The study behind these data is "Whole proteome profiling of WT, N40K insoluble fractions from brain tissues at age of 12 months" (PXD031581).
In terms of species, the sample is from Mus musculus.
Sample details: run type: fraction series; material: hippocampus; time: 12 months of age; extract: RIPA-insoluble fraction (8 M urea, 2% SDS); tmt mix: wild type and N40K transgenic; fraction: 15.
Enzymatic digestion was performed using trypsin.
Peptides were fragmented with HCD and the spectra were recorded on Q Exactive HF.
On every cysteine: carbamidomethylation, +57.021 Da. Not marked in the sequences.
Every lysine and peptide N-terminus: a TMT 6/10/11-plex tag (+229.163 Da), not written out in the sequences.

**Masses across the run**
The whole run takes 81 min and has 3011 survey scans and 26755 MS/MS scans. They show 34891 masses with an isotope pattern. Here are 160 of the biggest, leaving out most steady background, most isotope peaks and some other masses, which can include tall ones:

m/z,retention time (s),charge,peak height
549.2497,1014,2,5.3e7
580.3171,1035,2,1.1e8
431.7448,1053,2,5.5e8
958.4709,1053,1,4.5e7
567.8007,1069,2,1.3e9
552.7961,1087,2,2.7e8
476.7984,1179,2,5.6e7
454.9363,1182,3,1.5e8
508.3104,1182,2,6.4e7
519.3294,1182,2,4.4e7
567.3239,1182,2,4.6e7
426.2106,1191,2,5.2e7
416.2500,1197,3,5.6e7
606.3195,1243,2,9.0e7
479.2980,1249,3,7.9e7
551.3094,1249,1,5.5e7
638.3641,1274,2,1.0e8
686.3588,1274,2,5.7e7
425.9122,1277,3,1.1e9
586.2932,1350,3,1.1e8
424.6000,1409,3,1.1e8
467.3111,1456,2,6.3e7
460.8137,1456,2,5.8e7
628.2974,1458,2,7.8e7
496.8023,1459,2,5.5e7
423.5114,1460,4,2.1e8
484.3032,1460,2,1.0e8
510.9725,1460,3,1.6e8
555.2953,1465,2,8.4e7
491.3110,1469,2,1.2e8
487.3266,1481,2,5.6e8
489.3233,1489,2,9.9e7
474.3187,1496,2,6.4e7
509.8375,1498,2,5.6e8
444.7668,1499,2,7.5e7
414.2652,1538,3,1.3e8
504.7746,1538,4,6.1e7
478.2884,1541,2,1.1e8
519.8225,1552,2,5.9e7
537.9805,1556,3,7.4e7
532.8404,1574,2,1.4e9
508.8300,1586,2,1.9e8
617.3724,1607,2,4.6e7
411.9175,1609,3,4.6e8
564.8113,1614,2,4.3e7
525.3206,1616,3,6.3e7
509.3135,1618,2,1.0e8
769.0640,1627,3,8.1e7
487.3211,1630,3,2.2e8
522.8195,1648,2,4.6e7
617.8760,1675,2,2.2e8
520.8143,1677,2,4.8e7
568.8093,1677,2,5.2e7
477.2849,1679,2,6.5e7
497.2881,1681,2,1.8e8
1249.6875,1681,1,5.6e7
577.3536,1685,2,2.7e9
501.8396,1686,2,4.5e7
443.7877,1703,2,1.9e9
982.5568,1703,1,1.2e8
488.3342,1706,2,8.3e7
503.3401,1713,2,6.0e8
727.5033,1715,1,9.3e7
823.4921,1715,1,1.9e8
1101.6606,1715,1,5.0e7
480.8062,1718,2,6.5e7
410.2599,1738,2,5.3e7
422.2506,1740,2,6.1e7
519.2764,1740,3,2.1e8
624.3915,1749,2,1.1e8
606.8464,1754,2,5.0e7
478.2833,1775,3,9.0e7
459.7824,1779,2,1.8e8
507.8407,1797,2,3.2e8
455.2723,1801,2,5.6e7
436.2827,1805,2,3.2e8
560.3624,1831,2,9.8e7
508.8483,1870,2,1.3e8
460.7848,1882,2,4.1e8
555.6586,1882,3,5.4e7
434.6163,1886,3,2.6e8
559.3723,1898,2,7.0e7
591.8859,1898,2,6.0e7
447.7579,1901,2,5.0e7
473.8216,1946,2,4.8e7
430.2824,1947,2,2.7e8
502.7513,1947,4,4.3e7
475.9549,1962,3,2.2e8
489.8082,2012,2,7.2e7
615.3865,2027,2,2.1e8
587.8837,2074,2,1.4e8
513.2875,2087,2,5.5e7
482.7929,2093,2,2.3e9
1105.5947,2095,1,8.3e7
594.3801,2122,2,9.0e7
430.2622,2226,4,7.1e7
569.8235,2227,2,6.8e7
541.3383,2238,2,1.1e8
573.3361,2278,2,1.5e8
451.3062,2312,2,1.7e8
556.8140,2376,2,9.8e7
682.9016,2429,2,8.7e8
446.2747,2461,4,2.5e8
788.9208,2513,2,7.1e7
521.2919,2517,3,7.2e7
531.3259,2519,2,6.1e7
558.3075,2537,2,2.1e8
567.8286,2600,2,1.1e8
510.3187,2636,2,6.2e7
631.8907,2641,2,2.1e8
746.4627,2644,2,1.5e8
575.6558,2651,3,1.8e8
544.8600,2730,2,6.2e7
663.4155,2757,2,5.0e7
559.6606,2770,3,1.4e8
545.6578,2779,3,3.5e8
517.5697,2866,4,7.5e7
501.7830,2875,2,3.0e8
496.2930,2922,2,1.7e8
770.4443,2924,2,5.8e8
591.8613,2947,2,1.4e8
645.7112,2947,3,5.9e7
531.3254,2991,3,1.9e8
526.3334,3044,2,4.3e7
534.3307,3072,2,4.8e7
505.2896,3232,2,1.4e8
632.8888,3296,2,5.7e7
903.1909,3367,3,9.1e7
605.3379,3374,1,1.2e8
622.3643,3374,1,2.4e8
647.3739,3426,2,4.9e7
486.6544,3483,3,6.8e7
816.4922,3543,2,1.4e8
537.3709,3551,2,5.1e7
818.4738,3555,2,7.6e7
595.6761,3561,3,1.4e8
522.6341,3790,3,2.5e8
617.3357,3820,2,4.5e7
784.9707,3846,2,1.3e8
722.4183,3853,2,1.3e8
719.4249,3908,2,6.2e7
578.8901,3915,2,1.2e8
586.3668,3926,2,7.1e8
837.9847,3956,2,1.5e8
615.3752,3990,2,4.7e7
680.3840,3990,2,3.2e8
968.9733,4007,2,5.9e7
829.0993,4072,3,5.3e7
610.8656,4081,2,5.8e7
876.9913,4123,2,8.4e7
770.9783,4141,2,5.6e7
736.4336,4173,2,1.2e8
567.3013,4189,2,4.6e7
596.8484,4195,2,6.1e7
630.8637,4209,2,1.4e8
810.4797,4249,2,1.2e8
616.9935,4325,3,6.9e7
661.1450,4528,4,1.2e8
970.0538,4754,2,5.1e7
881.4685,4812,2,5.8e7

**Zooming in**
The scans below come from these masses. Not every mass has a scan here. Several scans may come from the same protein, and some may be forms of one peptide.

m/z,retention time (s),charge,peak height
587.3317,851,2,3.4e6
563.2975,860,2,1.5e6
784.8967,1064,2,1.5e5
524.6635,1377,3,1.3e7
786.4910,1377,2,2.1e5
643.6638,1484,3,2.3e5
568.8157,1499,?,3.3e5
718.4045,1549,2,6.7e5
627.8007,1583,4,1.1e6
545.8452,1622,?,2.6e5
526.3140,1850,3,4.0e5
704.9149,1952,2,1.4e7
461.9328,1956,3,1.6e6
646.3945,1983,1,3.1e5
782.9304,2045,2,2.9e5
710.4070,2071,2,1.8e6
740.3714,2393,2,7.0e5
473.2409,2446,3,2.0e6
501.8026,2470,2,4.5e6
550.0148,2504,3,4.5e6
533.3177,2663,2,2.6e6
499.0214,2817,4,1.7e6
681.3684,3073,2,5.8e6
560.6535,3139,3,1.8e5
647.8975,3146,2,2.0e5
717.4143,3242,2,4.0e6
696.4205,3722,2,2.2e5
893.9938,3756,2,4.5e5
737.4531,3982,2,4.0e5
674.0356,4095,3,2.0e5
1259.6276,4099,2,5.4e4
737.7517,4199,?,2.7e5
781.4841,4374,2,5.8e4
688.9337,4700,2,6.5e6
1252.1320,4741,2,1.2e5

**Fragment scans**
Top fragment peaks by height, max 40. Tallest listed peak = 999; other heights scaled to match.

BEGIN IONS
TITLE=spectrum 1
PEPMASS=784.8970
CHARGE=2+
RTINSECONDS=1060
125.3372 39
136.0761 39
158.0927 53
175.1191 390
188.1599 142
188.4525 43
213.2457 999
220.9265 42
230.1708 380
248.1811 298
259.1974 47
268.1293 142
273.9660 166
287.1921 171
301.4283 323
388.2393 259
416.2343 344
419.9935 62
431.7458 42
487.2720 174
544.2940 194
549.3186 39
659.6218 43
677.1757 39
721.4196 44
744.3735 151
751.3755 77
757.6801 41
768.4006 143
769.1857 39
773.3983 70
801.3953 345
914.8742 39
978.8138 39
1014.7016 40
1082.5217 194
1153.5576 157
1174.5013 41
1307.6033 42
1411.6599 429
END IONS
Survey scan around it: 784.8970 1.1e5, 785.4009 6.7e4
Match: GEAGP[Oxidation]SGPP[Oxidation]GPTGAR (prob. 65%)
Protein: Collagen alpha-1(I) chain (Col1a1, P11087), if the peptide is right
Peaks accounted for: y1 = 175.1191 | y8 = 768.4006 | y12 = 1082.5217 | y13 = 1153.5576 | b1 = 287.1921 | b2 = 416.2343 | b3 = 487.2720 | b4 = 544.2940 | b6 = 744.3735 | b7 = 801.3953 | y1-NH3 = 158.0927 | y8-NH3 = 751.3755 | a1 = 259.1974 | a2 = 388.2393 | a7 = 773.3983 | int GPP[Oxidation] = 268.1293 | cleaved tag = 230.1708

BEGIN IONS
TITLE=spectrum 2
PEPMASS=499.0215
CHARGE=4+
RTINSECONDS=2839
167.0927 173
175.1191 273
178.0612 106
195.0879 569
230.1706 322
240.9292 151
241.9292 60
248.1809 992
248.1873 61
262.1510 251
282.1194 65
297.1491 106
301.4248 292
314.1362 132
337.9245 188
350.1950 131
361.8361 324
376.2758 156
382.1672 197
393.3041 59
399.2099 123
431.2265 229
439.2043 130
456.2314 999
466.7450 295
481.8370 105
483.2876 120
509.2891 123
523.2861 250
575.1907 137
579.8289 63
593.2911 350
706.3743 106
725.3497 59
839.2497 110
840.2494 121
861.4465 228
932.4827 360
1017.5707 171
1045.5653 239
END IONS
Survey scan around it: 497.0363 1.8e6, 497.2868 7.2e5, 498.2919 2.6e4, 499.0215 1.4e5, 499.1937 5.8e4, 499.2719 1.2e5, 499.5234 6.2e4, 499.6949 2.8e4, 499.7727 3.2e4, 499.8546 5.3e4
Match: RNMTEALLELHGHSR (prob. 99%)
Protein: Coronin-2B (Coro2b, Q8BH44)
Peaks accounted for: y1 = 175.1191 | y2 = 262.1510 | y3 = 399.2099 | y4 = 456.2314 | y5 = 593.2911 | y5++ = 297.1491 | y6 = 706.3743 | b5 = 861.4465 | b5++ = 431.2265 | b6 = 932.4827 | b6++ = 466.7450 | b7 = 1045.5653 | b7++ = 523.2861 | b8++ = 579.8289 | y4-NH3 = 439.2043 | b2-NH3 = 483.2876 | a7 = 1017.5707 | int HG-CO = 167.0927 | int HG = 195.0879 | int GHS = 282.1194 | cleaved tag = 230.1706

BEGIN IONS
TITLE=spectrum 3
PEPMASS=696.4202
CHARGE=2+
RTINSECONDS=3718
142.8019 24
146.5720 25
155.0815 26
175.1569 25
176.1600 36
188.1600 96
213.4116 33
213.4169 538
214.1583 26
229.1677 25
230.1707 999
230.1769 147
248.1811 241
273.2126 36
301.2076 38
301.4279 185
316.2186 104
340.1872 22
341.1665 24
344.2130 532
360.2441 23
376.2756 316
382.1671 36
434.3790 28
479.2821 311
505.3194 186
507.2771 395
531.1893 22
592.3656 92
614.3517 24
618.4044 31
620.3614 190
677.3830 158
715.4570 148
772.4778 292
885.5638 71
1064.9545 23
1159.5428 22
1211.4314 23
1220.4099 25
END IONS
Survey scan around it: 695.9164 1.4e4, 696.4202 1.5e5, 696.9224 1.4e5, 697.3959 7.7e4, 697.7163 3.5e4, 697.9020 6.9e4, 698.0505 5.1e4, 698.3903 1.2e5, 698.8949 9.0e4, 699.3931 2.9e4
Match: NYLGPIEK (prob. 99%)
Protein: Calcium uptake protein 2, mitochondrial (Micu2, Q8CD10)
Peaks accounted for: y1 = 376.2756 | y2 = 505.3194 | y3 = 618.4044 | y4 = 715.4570 | y5 = 772.4778 | y6 = 885.5638 | b1 = 344.2130 | b2 = 507.2771 | b3 = 620.3614 | b4 = 677.3830 | a1 = 316.2186 | a2 = 479.2821 | a3 = 592.3656 | int GP = 155.0815 | int PIE = 340.1872 | cleaved tag = 230.1707

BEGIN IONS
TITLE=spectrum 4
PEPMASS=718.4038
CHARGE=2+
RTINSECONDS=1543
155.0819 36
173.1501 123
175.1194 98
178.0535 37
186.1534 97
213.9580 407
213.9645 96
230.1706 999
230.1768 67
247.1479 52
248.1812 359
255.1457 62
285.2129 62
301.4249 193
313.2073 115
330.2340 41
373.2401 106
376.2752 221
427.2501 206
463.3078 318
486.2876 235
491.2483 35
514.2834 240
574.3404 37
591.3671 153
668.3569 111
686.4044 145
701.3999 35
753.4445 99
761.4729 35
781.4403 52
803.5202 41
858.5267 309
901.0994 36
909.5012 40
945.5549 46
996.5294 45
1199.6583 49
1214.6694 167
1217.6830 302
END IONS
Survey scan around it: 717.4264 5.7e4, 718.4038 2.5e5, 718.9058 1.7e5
Match: M[Oxidation]NSPGLQSK (prob. 99%)
Protein: Citron Rho-interacting kinase (Cit, P49025)
Peaks accounted for: y1 = 376.2752 | y2 = 463.3078 | y3 = 591.3671 | y5 = 761.4729 | y6 = 858.5267 | y7 = 945.5549 | b2 = 491.2483 | y3-NH3 = 574.3404 | b2-CH4SO = 427.2501 | b3-CH4SO = 514.2834 | b5-CH4SO = 668.3569 | b6-CH4SO = 781.4403 | b7-CH4SO = 909.5012 | b8-CH4SO = 996.5294 | parent-CH4SO++ = 686.4044 | cleaved tag = 230.1706

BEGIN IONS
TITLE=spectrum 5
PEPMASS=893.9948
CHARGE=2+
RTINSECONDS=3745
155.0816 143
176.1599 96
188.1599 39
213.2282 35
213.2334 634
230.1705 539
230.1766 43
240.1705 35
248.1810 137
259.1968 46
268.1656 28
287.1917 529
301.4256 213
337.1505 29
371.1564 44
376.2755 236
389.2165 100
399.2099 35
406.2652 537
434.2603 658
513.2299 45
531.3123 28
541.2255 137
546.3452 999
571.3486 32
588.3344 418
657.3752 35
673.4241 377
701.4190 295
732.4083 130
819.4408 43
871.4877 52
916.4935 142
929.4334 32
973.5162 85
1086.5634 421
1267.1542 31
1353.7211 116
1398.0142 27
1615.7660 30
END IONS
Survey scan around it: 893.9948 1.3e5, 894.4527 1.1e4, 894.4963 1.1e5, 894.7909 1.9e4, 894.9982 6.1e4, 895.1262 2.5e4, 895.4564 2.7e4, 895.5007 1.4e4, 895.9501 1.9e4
Match: GFPGLP[Oxidation]GPSGEP[Oxidation]GK (prob. 75%)
Protein: Collagen alpha-1(I) chain (Col1a1, P11087) (or a close relative), if the peptide is right
Peaks accounted for: y1 = 376.2755 | y3 = 546.3452 | y5 = 732.4083 | y6 = 819.4408 | y7 = 916.4935 | y8 = 973.5162 | y9 = 1086.5634 | y12 = 1353.7211 | b1 = 287.1917 | b2 = 434.2603 | b3 = 531.3123 | b4 = 588.3344 | b5 = 701.4190 | b7 = 871.4877 | y4-H2O = 657.3752 | a1 = 259.1968 | a2 = 406.2652 | a5 = 673.4241 | int PG = 155.0816 | int PGL = 268.1656 | int PSGE = 371.1564 | int P[Oxidation]GPSGE = 541.2255 | cleaved tag = 230.1705

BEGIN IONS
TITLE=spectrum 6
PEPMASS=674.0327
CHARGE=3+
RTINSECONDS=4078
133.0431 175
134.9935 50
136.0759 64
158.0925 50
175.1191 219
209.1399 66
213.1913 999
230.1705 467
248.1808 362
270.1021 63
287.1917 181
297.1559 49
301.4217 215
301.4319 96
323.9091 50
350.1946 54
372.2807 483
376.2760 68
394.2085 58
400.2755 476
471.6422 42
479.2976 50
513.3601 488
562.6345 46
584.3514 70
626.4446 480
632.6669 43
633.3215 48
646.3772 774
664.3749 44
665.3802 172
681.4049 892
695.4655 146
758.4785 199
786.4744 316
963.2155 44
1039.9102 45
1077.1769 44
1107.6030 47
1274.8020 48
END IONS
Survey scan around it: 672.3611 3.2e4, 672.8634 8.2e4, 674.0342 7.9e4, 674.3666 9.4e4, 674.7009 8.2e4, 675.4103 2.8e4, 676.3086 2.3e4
Match: GILLCHVDSDPPAQLR (prob. 99%)
Protein: Sialoadhesin (Siglec1, Q62230)
Peaks accounted for: y1 = 175.1191 | y5 = 584.3514 | y6 = 681.4049 | b1 = 287.1917 | b2 = 400.2755 | b3 = 513.3601 | b4 = 626.4446 | b5 = 786.4744 | y1-NH3 = 158.0925 | y6-NH3 = 664.3749 | a2 = 372.2807 | a5 = 758.4785 | int PAQ = 297.1559 | int PPAQ = 394.2085 | imm C(cam) = 133.0431 | cleaved tag = 230.1705

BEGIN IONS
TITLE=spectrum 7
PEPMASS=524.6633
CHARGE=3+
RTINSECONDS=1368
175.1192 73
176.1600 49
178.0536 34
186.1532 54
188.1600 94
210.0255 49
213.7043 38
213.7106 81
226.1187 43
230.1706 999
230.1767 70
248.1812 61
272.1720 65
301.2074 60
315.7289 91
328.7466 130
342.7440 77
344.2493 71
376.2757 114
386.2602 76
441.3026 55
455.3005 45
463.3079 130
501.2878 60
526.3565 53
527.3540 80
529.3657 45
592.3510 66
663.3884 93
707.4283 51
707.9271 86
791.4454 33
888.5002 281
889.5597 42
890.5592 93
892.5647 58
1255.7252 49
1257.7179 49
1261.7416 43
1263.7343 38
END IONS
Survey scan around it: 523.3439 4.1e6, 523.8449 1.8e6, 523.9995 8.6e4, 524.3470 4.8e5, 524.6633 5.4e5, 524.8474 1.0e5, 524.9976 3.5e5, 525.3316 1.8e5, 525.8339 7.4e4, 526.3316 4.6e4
Match: PKPQAESK (prob. 99%)
Protein: Pleiotrophin (Ptn, P63089)
Peaks accounted for: y1 = 376.2757 | y2 = 463.3079 | y3 = 592.3510 | y4 = 663.3884 | y5 = 791.4454 | y6 = 888.5002 | b2++ = 342.7440 | b4++ = 455.3005 | b4-NH3 = 892.5647 | cleaved tag = 230.1706

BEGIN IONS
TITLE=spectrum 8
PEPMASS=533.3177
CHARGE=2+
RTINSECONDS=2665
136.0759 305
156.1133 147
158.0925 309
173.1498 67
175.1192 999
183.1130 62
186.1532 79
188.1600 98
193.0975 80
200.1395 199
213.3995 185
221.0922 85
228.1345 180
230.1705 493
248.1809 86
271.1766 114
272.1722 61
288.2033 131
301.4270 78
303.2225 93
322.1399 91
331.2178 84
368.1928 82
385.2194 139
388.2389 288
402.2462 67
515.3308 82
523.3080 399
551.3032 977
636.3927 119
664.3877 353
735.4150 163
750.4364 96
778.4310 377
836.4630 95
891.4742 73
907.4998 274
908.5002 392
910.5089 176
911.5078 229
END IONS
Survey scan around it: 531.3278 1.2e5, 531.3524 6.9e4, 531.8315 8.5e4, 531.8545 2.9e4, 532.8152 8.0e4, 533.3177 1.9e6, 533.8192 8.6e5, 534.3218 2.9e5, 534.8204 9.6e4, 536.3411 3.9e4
Match: TGYLNLR (prob. 99%)
Protein: DCC-interacting protein 13-beta (Appl2, Q8K3G9)
Peaks accounted for: y1 = 175.1192 | y2 = 288.2033 | y3 = 402.2462 | y4 = 515.3308 | y6 = 735.4150 | b1 = 331.2178 | b2 = 388.2389 | b3 = 551.3032 | b4 = 664.3877 | b5 = 778.4310 | y1-NH3 = 158.0925 | y2-NH3 = 271.1766 | y3-NH3 = 385.2194 | a1 = 303.2225 | a3 = 523.3080 | a4 = 636.3927 | a5 = 750.4364 | int GY-CO = 193.0975 | int LN-CO = 200.1395 | int GY = 221.0922 | int LN = 228.1345 | imm Y = 136.0759 | cleaved tag = 230.1705

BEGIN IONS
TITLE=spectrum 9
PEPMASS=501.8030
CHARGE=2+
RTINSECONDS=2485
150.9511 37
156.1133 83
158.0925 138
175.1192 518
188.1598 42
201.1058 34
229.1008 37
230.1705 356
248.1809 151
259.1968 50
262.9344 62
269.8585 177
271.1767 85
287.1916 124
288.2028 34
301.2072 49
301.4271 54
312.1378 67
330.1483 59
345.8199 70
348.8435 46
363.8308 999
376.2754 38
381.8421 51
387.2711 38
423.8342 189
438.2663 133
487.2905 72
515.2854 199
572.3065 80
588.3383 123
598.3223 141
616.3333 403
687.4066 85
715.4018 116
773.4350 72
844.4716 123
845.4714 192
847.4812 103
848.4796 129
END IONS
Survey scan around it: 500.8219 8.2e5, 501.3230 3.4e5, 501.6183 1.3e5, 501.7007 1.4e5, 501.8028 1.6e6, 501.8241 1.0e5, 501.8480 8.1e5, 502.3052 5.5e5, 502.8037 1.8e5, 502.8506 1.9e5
Match: GPMTVLR (prob. 95%)
Protein: Gamma-aminobutyric acid receptor subunit alpha-1 (Gabra1, P62812)
Peaks accounted for: y1 = 175.1192 | y2 = 288.2028 | y3 = 387.2711 | b1 = 287.1916 | b3 = 515.2854 | b4 = 616.3333 | b5 = 715.4018 | y1-NH3 = 158.0925 | y2-NH3 = 271.1767 | b4-H2O = 598.3223 | a1 = 259.1968 | a3 = 487.2905 | a4 = 588.3383 | a5 = 687.4066 | int PMT-H2O = 312.1378 | int PMT = 330.1483 | cleaved tag = 230.1705

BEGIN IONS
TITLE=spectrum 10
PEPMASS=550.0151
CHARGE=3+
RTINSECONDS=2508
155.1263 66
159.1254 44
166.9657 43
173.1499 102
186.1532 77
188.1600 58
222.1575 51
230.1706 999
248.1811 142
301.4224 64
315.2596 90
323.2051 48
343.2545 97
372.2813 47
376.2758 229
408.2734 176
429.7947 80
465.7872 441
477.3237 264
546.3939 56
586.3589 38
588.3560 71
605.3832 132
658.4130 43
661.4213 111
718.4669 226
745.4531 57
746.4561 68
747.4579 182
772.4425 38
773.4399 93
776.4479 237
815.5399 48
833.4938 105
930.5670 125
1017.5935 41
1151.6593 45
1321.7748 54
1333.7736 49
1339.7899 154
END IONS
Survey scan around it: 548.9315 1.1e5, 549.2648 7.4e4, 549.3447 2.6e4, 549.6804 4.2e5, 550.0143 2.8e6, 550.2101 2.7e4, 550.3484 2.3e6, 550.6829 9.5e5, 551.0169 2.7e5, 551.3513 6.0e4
Match: LKDDIQTK (prob. 99%)
Protein: Citron Rho-interacting kinase (Cit, P49025)
Peaks accounted for: y1 = 376.2758 | y2 = 477.3237 | y3 = 605.3832 | y4 = 718.4669 | y5 = 833.4938 | b1 = 343.2545 | b3 = 815.5399 | b3++ = 408.2734 | b4 = 930.5670 | b4++ = 465.7872 | b6++ = 586.3589 | y3-NH3 = 588.3560 | a1 = 315.2596 | cleaved tag = 230.1706

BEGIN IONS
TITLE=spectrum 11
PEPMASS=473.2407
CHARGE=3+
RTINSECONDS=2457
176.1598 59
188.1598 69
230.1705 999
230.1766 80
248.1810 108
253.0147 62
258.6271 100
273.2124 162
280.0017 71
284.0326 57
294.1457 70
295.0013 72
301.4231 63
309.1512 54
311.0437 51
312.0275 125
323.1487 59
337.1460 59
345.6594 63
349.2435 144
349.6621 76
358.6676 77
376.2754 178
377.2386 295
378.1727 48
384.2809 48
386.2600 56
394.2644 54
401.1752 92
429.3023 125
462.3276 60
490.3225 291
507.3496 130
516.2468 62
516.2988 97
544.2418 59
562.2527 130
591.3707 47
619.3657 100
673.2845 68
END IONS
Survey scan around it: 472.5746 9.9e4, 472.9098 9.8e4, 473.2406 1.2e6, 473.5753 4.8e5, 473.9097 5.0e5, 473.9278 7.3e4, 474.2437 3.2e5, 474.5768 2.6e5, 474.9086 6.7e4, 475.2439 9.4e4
Match: unknown

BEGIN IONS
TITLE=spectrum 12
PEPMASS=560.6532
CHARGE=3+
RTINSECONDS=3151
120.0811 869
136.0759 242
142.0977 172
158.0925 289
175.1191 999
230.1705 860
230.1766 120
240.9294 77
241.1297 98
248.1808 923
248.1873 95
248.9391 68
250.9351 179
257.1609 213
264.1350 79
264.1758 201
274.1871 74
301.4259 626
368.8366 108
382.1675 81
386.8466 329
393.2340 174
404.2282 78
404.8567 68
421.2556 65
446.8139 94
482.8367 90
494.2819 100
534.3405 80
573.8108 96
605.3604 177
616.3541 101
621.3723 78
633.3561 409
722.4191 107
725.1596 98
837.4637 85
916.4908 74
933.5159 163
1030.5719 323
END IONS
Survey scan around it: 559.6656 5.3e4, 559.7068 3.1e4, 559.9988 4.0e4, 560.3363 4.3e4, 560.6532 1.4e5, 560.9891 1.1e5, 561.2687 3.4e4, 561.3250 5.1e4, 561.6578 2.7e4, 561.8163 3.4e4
Match: YTRPPNTSLFVR (prob. 99%)
Protein: Serine and arginine-rich splicing factor 12 (Srsf12, A3KG57)
Peaks accounted for: y1 = 175.1191 | y2 = 274.1871 | y3 = 421.2556 | y4 = 534.3405 | y5 = 621.3723 | y6 = 722.4191 | y8 = 933.5159 | y9 = 1030.5719 | b1 = 393.2340 | b2 = 494.2819 | b8++ = 573.8108 | y1-NH3 = 158.0925 | y2-NH3 = 257.1609 | y3-NH3 = 404.2282 | y8-NH3 = 916.4908 | b3-NH3 = 633.3561 | imm F = 120.0811 | imm Y = 136.0759 | cleaved tag = 230.1705

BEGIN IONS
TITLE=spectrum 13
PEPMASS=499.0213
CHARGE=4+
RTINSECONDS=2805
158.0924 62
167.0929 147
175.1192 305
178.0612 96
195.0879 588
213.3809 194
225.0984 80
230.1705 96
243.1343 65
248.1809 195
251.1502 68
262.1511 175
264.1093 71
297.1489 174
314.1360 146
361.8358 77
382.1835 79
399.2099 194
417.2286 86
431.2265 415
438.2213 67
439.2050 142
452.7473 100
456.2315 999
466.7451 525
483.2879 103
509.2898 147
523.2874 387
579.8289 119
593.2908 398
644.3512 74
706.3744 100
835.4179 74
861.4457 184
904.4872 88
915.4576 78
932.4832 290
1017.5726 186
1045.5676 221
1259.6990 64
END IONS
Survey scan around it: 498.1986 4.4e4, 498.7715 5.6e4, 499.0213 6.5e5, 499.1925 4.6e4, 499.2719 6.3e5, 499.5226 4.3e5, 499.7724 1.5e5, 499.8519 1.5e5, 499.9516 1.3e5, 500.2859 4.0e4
Same precursor as scan 2. The peaks in common include that scan's b8++, y1, y2, y3, y4, y5, y5++ and y6.
Match: RNMTEALLELHGHSR (prob. 99%)
Protein: Coronin-2B (Coro2b, Q8BH44)
Peaks accounted for: y1 = 175.1192 | y2 = 262.1511 | y3 = 399.2099 | y4 = 456.2315 | y5 = 593.2908 | y5++ = 297.1489 | y6 = 706.3744 | y7 = 835.4179 | b5 = 861.4457 | b5++ = 431.2265 | b6 = 932.4832 | b6++ = 466.7451 | b7 = 1045.5676 | b7++ = 523.2874 | b8++ = 579.8289 | b9++ = 644.3512 | y1-NH3 = 158.0924 | y3-NH3 = 382.1835 | y4-H2O = 438.2213 | y4-NH3 = 439.2050 | b2-NH3 = 483.2879 | b6-NH3 = 915.4576 | a6 = 904.4872 | a7 = 1017.5726 | int HG-CO = 167.0929 | int HG = 195.0879 | int HS = 225.0984 | int LE = 243.1343 | int LH = 251.1502 | cleaved tag = 230.1705

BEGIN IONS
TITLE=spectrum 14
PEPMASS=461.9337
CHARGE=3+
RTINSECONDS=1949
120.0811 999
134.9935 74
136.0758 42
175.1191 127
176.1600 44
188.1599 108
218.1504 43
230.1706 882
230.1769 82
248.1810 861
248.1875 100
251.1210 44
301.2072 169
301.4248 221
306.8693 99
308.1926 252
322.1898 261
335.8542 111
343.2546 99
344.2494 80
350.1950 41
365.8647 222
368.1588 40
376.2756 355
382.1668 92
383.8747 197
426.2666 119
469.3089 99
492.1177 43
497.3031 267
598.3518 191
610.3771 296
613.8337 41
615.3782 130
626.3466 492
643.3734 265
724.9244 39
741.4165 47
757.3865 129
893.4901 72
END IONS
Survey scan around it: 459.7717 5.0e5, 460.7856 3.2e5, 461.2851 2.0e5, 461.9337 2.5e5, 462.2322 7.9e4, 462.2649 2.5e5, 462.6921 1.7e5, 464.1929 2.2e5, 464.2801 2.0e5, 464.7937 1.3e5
Match: RGAEMFSK (prob. 90%)
Protein: DCC-interacting protein 13-beta (Appl2, Q8K3G9)
Peaks accounted for: y1 = 376.2756 | y3 = 610.3771 | y4 = 741.4165 | b4 = 643.3734 | b4++ = 322.1898 | b2-NH3 = 426.2666 | b3-NH3 = 497.3031 | b4-NH3 = 626.3466 | b5-NH3 = 757.3865 | a4 = 615.3782 | imm F = 120.0811 | cleaved tag = 230.1706

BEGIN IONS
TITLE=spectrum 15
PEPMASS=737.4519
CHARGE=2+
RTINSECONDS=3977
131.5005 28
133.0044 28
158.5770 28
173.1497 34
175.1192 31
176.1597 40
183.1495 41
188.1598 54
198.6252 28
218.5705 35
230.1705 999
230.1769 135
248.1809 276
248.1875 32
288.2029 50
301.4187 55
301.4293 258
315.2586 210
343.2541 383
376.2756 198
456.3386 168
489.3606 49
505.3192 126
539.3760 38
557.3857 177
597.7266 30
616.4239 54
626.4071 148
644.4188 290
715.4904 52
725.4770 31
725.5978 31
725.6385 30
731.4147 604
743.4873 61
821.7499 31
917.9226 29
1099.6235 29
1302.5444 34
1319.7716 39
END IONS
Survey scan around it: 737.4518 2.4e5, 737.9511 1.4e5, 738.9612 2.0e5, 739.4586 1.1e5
Match: LLTSVPEEK (prob. 99%)
Protein: Proenkephalin-B (Pdyn, O35417)
Peaks accounted for: y1 = 376.2756 | y2 = 505.3192 | y4 = 731.4147 | b1 = 343.2541 | b2 = 456.3386 | b3 = 557.3857 | b4 = 644.4188 | b5 = 743.4873 | b3-H2O = 539.3760 | b4-H2O = 626.4071 | b5-H2O = 725.4770 | a1 = 315.2586 | a4 = 616.4239 | a5 = 715.4904 | cleaved tag = 230.1705

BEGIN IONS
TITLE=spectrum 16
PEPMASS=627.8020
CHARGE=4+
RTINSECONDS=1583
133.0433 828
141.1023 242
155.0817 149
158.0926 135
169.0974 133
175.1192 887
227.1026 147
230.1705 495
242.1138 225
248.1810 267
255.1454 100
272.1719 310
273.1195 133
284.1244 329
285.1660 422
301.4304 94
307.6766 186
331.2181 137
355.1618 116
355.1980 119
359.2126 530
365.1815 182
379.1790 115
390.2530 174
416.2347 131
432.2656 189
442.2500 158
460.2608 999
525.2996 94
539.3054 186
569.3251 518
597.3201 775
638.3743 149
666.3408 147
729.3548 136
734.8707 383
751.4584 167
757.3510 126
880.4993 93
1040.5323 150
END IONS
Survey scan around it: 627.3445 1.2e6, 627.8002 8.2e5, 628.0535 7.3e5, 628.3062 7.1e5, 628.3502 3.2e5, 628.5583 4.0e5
Match: ETHCPADGPEQCELVQRPR (prob. 90%)
Protein: a variant or close relative of Voltage-dependent calcium channel subunit alpha-2/delta-2 (Cacna2d2, Q6PHS9)
Peaks accounted for: y1 = 175.1192 | y2 = 272.1719 | y12++ = 734.8707 | b1 = 359.2126 | b2 = 460.2608 | b3 = 597.3201 | b4 = 757.3510 | b4++ = 379.1790 | y1-NH3 = 158.0926 | y2-NH3 = 255.1454 | y4-NH3 = 539.3054 | y5-NH3 = 638.3743 | y6-NH3 = 751.4584 | y7-NH3 = 880.4993 | y8-NH3 = 1040.5323 | b2-H2O = 442.2500 | a1 = 331.2181 | a2 = 432.2656 | a3 = 569.3251 | a4 = 729.3548 | int PA-CO = 141.1023 | int GP = 155.0817 | int PA = 169.0974 | int PE = 227.1026 | int PAD = 284.1244 | int QR = 285.1660 | int PEQ = 355.1618 | imm C(cam) = 133.0433 | cleaved tag = 230.1705

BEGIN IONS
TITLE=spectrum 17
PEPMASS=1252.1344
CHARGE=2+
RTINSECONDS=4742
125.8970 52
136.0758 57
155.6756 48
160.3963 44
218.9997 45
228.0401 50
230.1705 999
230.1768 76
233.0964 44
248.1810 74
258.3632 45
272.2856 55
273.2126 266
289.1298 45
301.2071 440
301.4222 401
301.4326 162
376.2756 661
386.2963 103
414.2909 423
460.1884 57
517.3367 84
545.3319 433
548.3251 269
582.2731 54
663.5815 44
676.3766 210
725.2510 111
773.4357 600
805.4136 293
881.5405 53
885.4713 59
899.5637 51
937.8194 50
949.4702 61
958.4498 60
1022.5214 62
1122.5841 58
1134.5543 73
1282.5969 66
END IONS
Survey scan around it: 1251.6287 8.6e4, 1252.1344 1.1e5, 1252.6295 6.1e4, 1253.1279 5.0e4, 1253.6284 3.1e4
Match: ALMMESGTTMVGYQPQGDK with an M+1 precursor (prob. 99%)
Protein: Glutamate decarboxylase 1 (Gad1, P48318)
Peaks accounted for: y1 = 376.2756 | y3 = 548.3251 | y5 = 773.4357 | b1 = 301.2071 | b2 = 414.2909 | b3 = 545.3319 | b4 = 676.3766 | b5 = 805.4136 | b7 = 949.4702 | b10 = 1282.5969 | a1 = 273.2126 | a2 = 386.2963 | a3 = 517.3367 | int TM = 233.0964 | imm Y = 136.0758 | cleaved tag = 230.1705

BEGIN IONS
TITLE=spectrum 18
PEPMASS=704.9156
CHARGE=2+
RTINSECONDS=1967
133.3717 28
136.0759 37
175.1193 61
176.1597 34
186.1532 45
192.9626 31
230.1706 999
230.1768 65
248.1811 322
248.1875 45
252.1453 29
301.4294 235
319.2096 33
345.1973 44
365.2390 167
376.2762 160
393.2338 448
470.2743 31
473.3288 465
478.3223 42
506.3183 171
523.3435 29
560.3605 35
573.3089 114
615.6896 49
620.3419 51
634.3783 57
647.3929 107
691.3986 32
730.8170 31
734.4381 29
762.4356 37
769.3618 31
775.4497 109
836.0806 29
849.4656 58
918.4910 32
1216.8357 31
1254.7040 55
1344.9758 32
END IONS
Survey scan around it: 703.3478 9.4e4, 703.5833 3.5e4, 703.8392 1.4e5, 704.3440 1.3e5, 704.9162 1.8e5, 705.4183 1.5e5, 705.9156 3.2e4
Match: YIQGASSPK (prob. 99%)
Protein: Voltage-dependent calcium channel subunit alpha-2/delta-2 (Cacna2d2, Q6PHS9)
Peaks accounted for: y1 = 376.2762 | y2 = 473.3288 | y3 = 560.3605 | y4 = 647.3929 | y6 = 775.4497 | b1 = 393.2338 | b2 = 506.3183 | b3 = 634.3783 | b4 = 691.3986 | b5 = 762.4356 | b6 = 849.4656 | b7-H2O = 918.4910 | a1 = 365.2390 | a2 = 478.3223 | a5 = 734.4381 | imm Y = 136.0759 | cleaved tag = 230.1706

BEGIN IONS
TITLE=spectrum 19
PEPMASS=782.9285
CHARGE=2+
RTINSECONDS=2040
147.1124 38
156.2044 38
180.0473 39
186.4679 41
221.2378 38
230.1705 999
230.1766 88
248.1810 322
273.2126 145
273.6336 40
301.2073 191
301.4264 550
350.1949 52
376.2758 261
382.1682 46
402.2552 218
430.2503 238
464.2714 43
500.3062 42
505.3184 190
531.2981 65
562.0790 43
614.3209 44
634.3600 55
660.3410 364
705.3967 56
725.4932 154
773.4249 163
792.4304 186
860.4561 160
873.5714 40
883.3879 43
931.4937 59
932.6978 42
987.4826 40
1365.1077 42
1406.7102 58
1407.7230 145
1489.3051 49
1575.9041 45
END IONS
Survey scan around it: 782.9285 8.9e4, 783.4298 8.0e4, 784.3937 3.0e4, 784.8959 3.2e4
Match: AETELSAEEK (prob. 99%)
Protein: Short transient receptor potential channel 5 (Trpc5, Q9QX29)
Peaks accounted for: y1 = 376.2758 | y2 = 505.3184 | y3 = 634.3600 | y4 = 705.3967 | y5 = 792.4304 | b1 = 301.2073 | b2 = 430.2503 | b3 = 531.2981 | b4 = 660.3410 | b5 = 773.4249 | b6 = 860.4561 | b7 = 931.4937 | a1 = 273.2126 | a2 = 402.2552 | cleaved tag = 230.1705

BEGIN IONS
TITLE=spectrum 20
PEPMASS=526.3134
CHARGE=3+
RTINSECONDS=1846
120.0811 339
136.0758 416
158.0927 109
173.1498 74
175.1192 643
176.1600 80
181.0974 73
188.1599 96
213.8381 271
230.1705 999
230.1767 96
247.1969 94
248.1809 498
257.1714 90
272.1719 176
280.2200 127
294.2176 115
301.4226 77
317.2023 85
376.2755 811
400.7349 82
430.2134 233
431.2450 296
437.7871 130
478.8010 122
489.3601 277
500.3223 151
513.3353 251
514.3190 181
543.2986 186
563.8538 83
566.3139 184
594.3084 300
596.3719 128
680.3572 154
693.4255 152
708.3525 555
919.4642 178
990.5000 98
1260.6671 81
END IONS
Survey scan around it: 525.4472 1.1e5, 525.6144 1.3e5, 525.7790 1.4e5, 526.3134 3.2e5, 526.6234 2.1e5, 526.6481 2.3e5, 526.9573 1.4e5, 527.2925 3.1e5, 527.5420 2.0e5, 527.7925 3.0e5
Match: KAPGSGAVFER (prob. 99%)
Protein: Centrosomal protein of 85 kDa (Cep85, Q8BMK0)
Peaks accounted for: y1 = 175.1192 | y9 = 919.4642 | y10 = 990.5000 | b1++ = 294.2176 | b6++ = 478.8010 | b7++ = 514.3190 | b8++ = 563.8538 | y1-NH3 = 158.0927 | imm F = 120.0811 | cleaved tag = 230.1705

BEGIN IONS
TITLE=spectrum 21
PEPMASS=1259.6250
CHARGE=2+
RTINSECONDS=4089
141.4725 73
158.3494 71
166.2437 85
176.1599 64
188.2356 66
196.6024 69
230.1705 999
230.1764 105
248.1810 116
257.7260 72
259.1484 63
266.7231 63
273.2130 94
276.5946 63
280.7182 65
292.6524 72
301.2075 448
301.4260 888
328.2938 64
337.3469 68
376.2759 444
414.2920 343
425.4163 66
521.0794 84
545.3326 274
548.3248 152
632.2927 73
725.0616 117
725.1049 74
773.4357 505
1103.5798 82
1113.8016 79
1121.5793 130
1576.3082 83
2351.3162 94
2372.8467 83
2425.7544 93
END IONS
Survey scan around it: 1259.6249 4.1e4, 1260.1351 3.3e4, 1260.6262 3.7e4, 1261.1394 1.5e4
Match: ALMM[Oxidation]ESGTTMVGYQPQGDK (prob. 55%); alternatively ALMMESGTTM[Oxidation]VGYQPQGDK (prob. 35%)
Protein: Glutamate decarboxylase 1 (Gad1, P48318)
Peaks accounted for under the best match: y1 = 376.2759 | y3 = 548.3248 | y5 = 773.4357 | y8 = 1121.5793 | b1 = 301.2075 | b2 = 414.2920 | b3 = 545.3326 | a1 = 273.2130 | cleaved tag = 230.1705

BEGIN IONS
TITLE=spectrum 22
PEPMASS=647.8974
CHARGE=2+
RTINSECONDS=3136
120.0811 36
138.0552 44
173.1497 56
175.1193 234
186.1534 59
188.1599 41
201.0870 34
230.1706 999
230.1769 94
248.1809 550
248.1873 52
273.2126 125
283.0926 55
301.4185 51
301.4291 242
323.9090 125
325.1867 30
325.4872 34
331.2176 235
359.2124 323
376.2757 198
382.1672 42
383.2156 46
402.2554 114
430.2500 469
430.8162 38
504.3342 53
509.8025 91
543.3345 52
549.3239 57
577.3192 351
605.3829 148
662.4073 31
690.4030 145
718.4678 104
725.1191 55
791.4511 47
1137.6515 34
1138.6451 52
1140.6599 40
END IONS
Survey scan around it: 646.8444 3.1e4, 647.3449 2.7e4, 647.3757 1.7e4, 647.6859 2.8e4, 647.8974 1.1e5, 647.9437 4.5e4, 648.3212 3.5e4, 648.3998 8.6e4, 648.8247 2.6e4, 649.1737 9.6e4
Match: EAFLTQK (prob. 80%); alternatively EAFITQK (prob. 10%)
Protein: Nuclear pore complex protein Nup98-Nup96 (Nup98, Q6PFD9) (or a close relative)
Peaks accounted for under the best match: y1 = 376.2757 | y2 = 504.3342 | y3 = 605.3829 | y4 = 718.4678 | b1 = 359.2124 | b2 = 430.2500 | b3 = 577.3192 | b4 = 690.4030 | b5 = 791.4511 | a1 = 331.2176 | a2 = 402.2554 | a3 = 549.3239 | a4 = 662.4073 | imm F = 120.0811 | cleaved tag = 230.1706

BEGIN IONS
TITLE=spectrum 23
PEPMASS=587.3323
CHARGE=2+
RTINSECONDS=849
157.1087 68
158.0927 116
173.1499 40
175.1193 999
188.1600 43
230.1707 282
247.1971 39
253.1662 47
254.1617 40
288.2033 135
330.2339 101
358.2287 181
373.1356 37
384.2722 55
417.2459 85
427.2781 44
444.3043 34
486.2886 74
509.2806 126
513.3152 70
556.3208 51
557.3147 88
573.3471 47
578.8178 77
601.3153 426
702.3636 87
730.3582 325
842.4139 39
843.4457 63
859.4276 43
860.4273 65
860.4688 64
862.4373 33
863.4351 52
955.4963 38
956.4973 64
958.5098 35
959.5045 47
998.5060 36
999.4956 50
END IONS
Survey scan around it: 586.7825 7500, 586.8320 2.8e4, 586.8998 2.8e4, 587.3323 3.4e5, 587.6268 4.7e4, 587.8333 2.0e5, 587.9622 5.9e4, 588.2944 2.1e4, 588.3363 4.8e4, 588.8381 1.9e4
Match: QQDEIRR (prob. 99%)
Protein: Coronin-2B (Coro2b, Q8BH44)
Peaks accounted for: y1 = 175.1193 | y3 = 444.3043 | y4 = 573.3471 | b1 = 358.2287 | b2 = 486.2886 | b3 = 601.3153 | b4 = 730.3582 | b5 = 843.4457 | y1-H2O = 157.1087 | y1-NH3 = 158.0927 | y3-NH3 = 427.2781 | y4-NH3 = 556.3208 | a1 = 330.2339 | a4 = 702.3636 | parent-NH3++ = 578.8178 | int QDE = 373.1356 | cleaved tag = 230.1707

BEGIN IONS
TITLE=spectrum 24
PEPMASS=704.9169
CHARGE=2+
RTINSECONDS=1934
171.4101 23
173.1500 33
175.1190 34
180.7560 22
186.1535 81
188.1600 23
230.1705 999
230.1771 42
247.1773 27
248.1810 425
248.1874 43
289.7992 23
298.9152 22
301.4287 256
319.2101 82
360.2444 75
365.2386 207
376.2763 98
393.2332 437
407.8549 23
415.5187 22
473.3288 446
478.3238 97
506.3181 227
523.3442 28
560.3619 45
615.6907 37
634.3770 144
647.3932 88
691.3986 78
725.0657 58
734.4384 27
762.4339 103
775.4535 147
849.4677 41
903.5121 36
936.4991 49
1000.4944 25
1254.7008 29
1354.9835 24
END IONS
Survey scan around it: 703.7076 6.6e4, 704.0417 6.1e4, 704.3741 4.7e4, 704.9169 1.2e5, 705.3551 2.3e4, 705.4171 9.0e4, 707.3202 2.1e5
Same precursor as scan 18. Recurring here: scan 18's b4, b5, b6, y1, y2, y3, y4 and y6.
Match: YIQGASSPK (prob. 99%)
Protein: Voltage-dependent calcium channel subunit alpha-2/delta-2 (Cacna2d2, Q6PHS9)
Peaks accounted for: y1 = 376.2763 | y2 = 473.3288 | y3 = 560.3619 | y4 = 647.3932 | y6 = 775.4535 | y7 = 903.5121 | b1 = 393.2332 | b2 = 506.3181 | b3 = 634.3770 | b4 = 691.3986 | b5 = 762.4339 | b6 = 849.4677 | b7 = 936.4991 | a1 = 365.2386 | a2 = 478.3238 | a5 = 734.4384 | cleaved tag = 230.1705

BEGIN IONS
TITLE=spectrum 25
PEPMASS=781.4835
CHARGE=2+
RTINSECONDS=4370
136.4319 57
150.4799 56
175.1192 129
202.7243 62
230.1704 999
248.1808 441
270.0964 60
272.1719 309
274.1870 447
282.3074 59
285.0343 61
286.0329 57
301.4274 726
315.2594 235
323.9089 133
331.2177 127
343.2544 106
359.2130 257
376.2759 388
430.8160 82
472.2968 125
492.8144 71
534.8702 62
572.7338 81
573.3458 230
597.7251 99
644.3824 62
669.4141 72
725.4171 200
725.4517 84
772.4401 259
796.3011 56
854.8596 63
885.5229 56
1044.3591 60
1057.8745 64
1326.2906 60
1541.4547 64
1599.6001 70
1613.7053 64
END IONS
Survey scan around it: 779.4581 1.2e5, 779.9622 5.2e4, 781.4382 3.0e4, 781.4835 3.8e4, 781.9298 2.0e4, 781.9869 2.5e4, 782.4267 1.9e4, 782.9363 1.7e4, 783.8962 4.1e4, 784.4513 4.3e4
Match: ELTAQITSIK (prob. 90%)
Protein: Cilia- and flagella-associated protein 100 (Cfap100, Q80VN0)
Peaks accounted for: y1 = 376.2759 | b1 = 359.2130 | b2 = 472.2968 | b3 = 573.3458 | b4 = 644.3824 | b5 = 772.4401 | b6 = 885.5229 | a1 = 331.2177 | cleaved tag = 230.1704

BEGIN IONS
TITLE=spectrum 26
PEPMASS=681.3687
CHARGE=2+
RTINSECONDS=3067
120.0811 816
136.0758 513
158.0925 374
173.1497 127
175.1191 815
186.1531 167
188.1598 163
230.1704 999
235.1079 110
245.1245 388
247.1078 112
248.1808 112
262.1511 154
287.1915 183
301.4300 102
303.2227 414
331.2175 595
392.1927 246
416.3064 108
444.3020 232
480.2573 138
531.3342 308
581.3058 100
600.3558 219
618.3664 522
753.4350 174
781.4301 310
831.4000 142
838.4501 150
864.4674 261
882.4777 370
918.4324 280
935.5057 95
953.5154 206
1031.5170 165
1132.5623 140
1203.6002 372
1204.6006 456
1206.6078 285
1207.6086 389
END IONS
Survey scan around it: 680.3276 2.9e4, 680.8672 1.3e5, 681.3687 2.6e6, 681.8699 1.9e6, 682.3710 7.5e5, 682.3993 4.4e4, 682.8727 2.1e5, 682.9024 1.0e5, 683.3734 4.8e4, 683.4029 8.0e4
Match: TISSYTAFSR (prob. 99%)
Protein: Pre-mRNA-processing-splicing factor 8 (Prpf8, Q99PV0)
Peaks accounted for: y1 = 175.1191 | y2 = 262.1511 | y4 = 480.2573 | y5 = 581.3058 | y7 = 831.4000 | y8 = 918.4324 | y9 = 1031.5170 | b1 = 331.2175 | b2 = 444.3020 | b3 = 531.3342 | b4 = 618.3664 | b5 = 781.4301 | b6 = 882.4777 | b7 = 953.5154 | y1-NH3 = 158.0925 | y2-NH3 = 245.1245 | y3-NH3 = 392.1927 | b4-H2O = 600.3558 | b6-H2O = 864.4674 | b7-H2O = 935.5057 | a1 = 303.2227 | a2 = 416.3064 | a5 = 753.4350 | int FS = 235.1079 | imm F = 120.0811 | imm Y = 136.0758 | cleaved tag = 230.1704

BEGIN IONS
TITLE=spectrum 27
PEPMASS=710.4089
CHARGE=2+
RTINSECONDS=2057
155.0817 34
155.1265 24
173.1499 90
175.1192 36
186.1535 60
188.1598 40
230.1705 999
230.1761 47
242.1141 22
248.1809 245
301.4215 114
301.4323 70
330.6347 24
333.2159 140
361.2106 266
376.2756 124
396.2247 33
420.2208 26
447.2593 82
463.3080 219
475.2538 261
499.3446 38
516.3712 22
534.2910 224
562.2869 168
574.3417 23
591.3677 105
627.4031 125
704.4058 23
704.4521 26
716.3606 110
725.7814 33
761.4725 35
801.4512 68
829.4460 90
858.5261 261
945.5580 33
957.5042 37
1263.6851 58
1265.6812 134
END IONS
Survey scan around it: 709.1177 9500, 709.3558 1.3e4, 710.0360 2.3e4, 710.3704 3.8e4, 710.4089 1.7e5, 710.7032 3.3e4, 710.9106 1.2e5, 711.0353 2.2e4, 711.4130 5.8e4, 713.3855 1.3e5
Compared with scan 4, the neutral mass is about 15.99 Da lighter. Recurring here: scan 4's y1, y2, y3, y5, y6 and y7. Shifted by that mass: that scan's b2 to 475.2538.
Match: MNSPGLQSK (prob. 99%)
Protein: Citron Rho-interacting kinase (Cit, P49025)
Peaks accounted for: y1 = 376.2756 | y2 = 463.3080 | y3 = 591.3677 | y4 = 704.4521 | y5 = 761.4725 | y6 = 858.5261 | y7 = 945.5580 | b1 = 361.2106 | b2 = 475.2538 | b3 = 562.2869 | b5 = 716.3606 | b6 = 829.4460 | b7 = 957.5042 | y3-NH3 = 574.3417 | a1 = 333.2159 | a2 = 447.2593 | a3 = 534.2910 | a6 = 801.4512 | int PG = 155.0817 | int SPG = 242.1141 | int PGLQ = 396.2247 | cleaved tag = 230.1705

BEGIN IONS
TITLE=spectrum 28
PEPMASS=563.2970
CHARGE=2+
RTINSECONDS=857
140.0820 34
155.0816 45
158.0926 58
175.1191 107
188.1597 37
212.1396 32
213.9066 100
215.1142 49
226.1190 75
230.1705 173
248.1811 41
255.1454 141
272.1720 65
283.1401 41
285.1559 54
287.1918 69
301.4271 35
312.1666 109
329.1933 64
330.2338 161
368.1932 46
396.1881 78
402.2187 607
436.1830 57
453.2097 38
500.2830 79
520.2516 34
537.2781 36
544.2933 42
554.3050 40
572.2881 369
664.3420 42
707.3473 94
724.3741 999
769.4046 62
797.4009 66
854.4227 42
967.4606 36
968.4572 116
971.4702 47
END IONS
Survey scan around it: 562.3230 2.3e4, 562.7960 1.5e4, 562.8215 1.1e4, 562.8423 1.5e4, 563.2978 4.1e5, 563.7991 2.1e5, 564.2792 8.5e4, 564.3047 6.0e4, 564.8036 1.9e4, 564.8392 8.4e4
Match: GDP[Oxidation]GPQGPR (prob. 75%)
Protein: Collagen alpha-1(I) chain (Col1a1, P11087) (or a close relative), if the peptide is right
Peaks accounted for: y1 = 175.1191 | y2 = 272.1720 | y3 = 329.1933 | y5 = 554.3050 | y7 = 724.3741 | b1 = 287.1918 | b2 = 402.2187 | b4 = 572.2881 | b6 = 797.4009 | b7 = 854.4227 | y1-NH3 = 158.0926 | y2-NH3 = 255.1454 | y3-NH3 = 312.1666 | y5-NH3 = 537.2781 | y7-NH3 = 707.3473 | a4 = 544.2933 | a6 = 769.4046 | int GP = 155.0816 | int PQ = 226.1190 | int GPQ = 283.1401 | int P[Oxidation]GPQ = 396.1881 | int P[Oxidation]GPQG = 453.2097 | cleaved tag = 230.1705

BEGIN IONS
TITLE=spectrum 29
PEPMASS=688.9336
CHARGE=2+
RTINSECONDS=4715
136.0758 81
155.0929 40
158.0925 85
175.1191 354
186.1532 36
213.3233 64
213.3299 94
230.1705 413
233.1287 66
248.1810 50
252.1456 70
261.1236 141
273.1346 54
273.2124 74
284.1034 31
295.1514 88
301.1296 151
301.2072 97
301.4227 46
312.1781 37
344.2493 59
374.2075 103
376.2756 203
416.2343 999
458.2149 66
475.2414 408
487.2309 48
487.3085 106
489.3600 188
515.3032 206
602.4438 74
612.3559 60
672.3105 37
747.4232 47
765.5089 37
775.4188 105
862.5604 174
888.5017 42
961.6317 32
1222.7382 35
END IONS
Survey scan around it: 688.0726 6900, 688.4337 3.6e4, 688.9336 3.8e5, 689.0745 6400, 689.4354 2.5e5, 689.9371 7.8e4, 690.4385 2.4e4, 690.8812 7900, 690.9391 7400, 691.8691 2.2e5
Match: ADVPYILK (prob. 99%)
Protein: Citron Rho-interacting kinase (Cit, P49025)
Peaks accounted for: y1 = 376.2756 | y2 = 489.3600 | y3 = 602.4438 | y4 = 765.5089 | y5 = 862.5604 | y6 = 961.6317 | b1 = 301.2072 | b2 = 416.2343 | b3 = 515.3032 | b4 = 612.3559 | b5 = 775.4188 | b6 = 888.5017 | a1 = 273.2124 | a3 = 487.3085 | a5 = 747.4232 | int PY-CO = 233.1287 | int PY = 261.1236 | int PYI = 374.2075 | imm Y = 136.0758 | cleaved tag = 230.1705

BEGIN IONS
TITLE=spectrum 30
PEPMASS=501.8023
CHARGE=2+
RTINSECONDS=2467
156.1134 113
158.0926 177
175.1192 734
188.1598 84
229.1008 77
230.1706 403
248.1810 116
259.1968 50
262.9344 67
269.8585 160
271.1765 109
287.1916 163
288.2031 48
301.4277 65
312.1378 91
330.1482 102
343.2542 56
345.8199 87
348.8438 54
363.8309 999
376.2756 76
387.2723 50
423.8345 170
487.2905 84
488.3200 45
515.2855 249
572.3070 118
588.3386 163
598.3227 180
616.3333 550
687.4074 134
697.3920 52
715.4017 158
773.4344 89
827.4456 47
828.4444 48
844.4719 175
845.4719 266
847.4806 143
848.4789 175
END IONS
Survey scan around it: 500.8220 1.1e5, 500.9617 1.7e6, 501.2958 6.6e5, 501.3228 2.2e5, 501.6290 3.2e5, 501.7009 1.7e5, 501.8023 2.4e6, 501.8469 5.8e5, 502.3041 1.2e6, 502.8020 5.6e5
The same precursor as scan 9 and at about the same time. The peaks in common include that scan's b1, b3, b4, b5, y1, y2 and y3.
Match: GPMTVLR (prob. 98%)
Protein: Gamma-aminobutyric acid receptor subunit alpha-1 (Gabra1, P62812)
Peaks accounted for: y1 = 175.1192 | y2 = 288.2031 | y3 = 387.2723 | y4 = 488.3200 | b1 = 287.1916 | b3 = 515.2855 | b4 = 616.3333 | b5 = 715.4017 | y1-NH3 = 158.0926 | y2-NH3 = 271.1765 | b4-H2O = 598.3227 | b5-H2O = 697.3920 | a1 = 259.1968 | a3 = 487.2905 | a4 = 588.3386 | a5 = 687.4074 | int PMT-H2O = 312.1378 | int PMT = 330.1482 | cleaved tag = 230.1706

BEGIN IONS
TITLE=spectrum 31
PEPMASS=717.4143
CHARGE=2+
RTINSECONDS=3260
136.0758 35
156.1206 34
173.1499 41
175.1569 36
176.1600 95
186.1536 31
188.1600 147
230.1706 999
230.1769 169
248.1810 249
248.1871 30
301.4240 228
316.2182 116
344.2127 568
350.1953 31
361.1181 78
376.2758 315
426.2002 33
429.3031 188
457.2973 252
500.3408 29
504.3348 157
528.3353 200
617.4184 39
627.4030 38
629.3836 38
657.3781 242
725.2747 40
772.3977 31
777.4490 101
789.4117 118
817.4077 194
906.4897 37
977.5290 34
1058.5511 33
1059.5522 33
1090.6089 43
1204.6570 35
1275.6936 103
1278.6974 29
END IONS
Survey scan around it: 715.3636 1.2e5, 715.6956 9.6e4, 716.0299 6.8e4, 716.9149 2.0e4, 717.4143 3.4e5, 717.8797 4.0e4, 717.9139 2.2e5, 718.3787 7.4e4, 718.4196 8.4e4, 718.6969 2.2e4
Match: NLAECLQK (prob. 99%)
Protein: Large ribosomal subunit protein mL62 (Mrpl58, Q8R035)
Peaks accounted for: y1 = 376.2758 | y2 = 504.3348 | y3 = 617.4184 | y4 = 777.4490 | y5 = 906.4897 | y6 = 977.5290 | y7 = 1090.6089 | b1 = 344.2127 | b2 = 457.2973 | b3 = 528.3353 | b4 = 657.3781 | b5 = 817.4077 | b7 = 1058.5511 | a1 = 316.2182 | a2 = 429.3031 | a3 = 500.3408 | a4 = 629.3836 | a5 = 789.4117 | int AEC = 361.1181 | cleaved tag = 230.1706 | b7 isotope = 1059.5522

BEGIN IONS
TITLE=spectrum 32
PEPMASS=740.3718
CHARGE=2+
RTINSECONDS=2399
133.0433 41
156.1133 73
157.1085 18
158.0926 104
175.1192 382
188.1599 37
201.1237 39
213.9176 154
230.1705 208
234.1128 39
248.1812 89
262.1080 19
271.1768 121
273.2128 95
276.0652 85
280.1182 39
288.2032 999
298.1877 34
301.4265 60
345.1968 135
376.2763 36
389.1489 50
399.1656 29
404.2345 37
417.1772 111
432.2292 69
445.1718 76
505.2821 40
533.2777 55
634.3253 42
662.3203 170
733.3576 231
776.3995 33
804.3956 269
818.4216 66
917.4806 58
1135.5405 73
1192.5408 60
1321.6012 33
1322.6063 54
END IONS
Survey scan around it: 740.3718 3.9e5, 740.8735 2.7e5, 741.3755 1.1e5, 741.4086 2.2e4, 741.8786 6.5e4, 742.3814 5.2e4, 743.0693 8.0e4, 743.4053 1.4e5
Match: DSTEAAICDIR (prob. 99%)
Protein: Multivesicular body subunit 12B (Mvb12b, Q6KAU4)
Peaks accounted for: y1 = 175.1192 | y2 = 288.2032 | y7 = 818.4216 | y10 = 1135.5405 | b1 = 345.1968 | b2 = 432.2292 | b3 = 533.2777 | b4 = 662.3203 | b5 = 733.3576 | b6 = 804.3956 | b7 = 917.4806 | b9 = 1192.5408 | y1-H2O = 157.1085 | y1-NH3 = 158.0926 | y2-NH3 = 271.1768 | a2 = 404.2345 | a3 = 505.2821 | a4 = 634.3253 | a6 = 776.3995 | int CD = 276.0652 | int ICD = 389.1489 | imm C(cam) = 133.0433 | cleaved tag = 230.1705

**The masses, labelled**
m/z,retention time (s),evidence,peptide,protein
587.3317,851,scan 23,QQDEIRR,Coro2b
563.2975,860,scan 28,GDP[Oxidation]GPQGPR (uncertain),"Col1a1 (or a close relative), if the peptide is right"
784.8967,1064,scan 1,GEAGP[Oxidation]SGPP[Oxidation]GPTGAR (uncertain),"Col1a1, if the peptide is right"
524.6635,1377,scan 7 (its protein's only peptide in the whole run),PKPQAESK,Ptn (rests on one peptide)
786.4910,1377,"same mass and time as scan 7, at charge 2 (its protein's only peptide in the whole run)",PKPQAESK,Ptn (rests on one peptide)
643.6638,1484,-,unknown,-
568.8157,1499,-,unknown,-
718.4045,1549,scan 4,M[Oxidation]NSPGLQSK,Cit
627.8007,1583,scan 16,ETHCPADGPEQCELVQRPR,a variant or close relative of Cacna2d2
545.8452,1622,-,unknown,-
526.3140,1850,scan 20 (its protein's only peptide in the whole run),KAPGSGAVFER,Cep85 (rests on one peptide)
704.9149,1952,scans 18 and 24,YIQGASSPK,Cacna2d2
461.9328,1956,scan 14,RGAEMFSK,Appl2
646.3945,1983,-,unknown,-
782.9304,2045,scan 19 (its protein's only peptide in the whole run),AETELSAEEK,Trpc5 (rests on one peptide)
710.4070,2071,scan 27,MNSPGLQSK,Cit
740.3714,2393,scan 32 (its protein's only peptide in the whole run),DSTEAAICDIR,Mvb12b (rests on one peptide)
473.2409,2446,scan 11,unknown,-
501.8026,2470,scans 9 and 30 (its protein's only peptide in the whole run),GPMTVLR,Gabra1 (rests on one peptide)
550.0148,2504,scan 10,LKDDIQTK,Cit
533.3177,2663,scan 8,TGYLNLR,Appl2
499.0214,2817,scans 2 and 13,RNMTEALLELHGHSR,Coro2b
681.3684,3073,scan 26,TISSYTAFSR,Prpf8
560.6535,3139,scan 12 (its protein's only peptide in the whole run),YTRPPNTSLFVR,Srsf12 (rests on one peptide)
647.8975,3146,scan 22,EAFLTQK (I or L uncertain),Nup98 (or a close relative)
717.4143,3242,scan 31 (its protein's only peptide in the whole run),NLAECLQK,Mrpl58 (rests on one peptide)
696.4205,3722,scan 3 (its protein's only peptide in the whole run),NYLGPIEK,Micu2 (rests on one peptide)
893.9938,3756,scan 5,GFPGLP[Oxidation]GPSGEP[Oxidation]GK (uncertain),"Col1a1 (or a close relative), if the peptide is right"
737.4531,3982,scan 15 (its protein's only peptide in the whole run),LLTSVPEEK,Pdyn (rests on one peptide)
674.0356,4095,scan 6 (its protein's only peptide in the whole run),GILLCHVDSDPPAQLR,Siglec1 (rests on one peptide)
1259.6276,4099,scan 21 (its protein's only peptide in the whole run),ALMM[Oxidation]ESGTTMVGYQPQGDK (site uncertain),Gad1 (rests on one peptide)
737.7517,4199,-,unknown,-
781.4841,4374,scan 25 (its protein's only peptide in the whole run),ELTAQITSIK,Cfap100 (rests on one peptide)
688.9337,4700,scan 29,ADVPYILK,Cit
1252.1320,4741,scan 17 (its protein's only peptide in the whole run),ALMMESGTTMVGYQPQGDK with an M+1 precursor,Gad1 (rests on one peptide)

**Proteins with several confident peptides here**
- Scans 2, 13 and 23: 2 peptides of Coronin-2B (Coro2b, Q8BH44). These scans cover residues 124-138 and 445-451 of its 480 residues.
- Scans 4, 10, 27 and 29: 3 peptides of Citron Rho-interacting kinase (Cit, P49025). These scans cover residues 716-723, 1456-1464 and 1545-1552 of its 2055 residues.
- Scans 8 and 14: 2 peptides of DCC-interacting protein 13-beta (Appl2, Q8K3G9). These scans cover residues 213-220 and 281-287 of its 662 residues.
- Scans 16, 18 and 24: 2 peptides of Voltage-dependent calcium channel subunit alpha-2/delta-2 (Cacna2d2, Q6PHS9) or of its close relatives.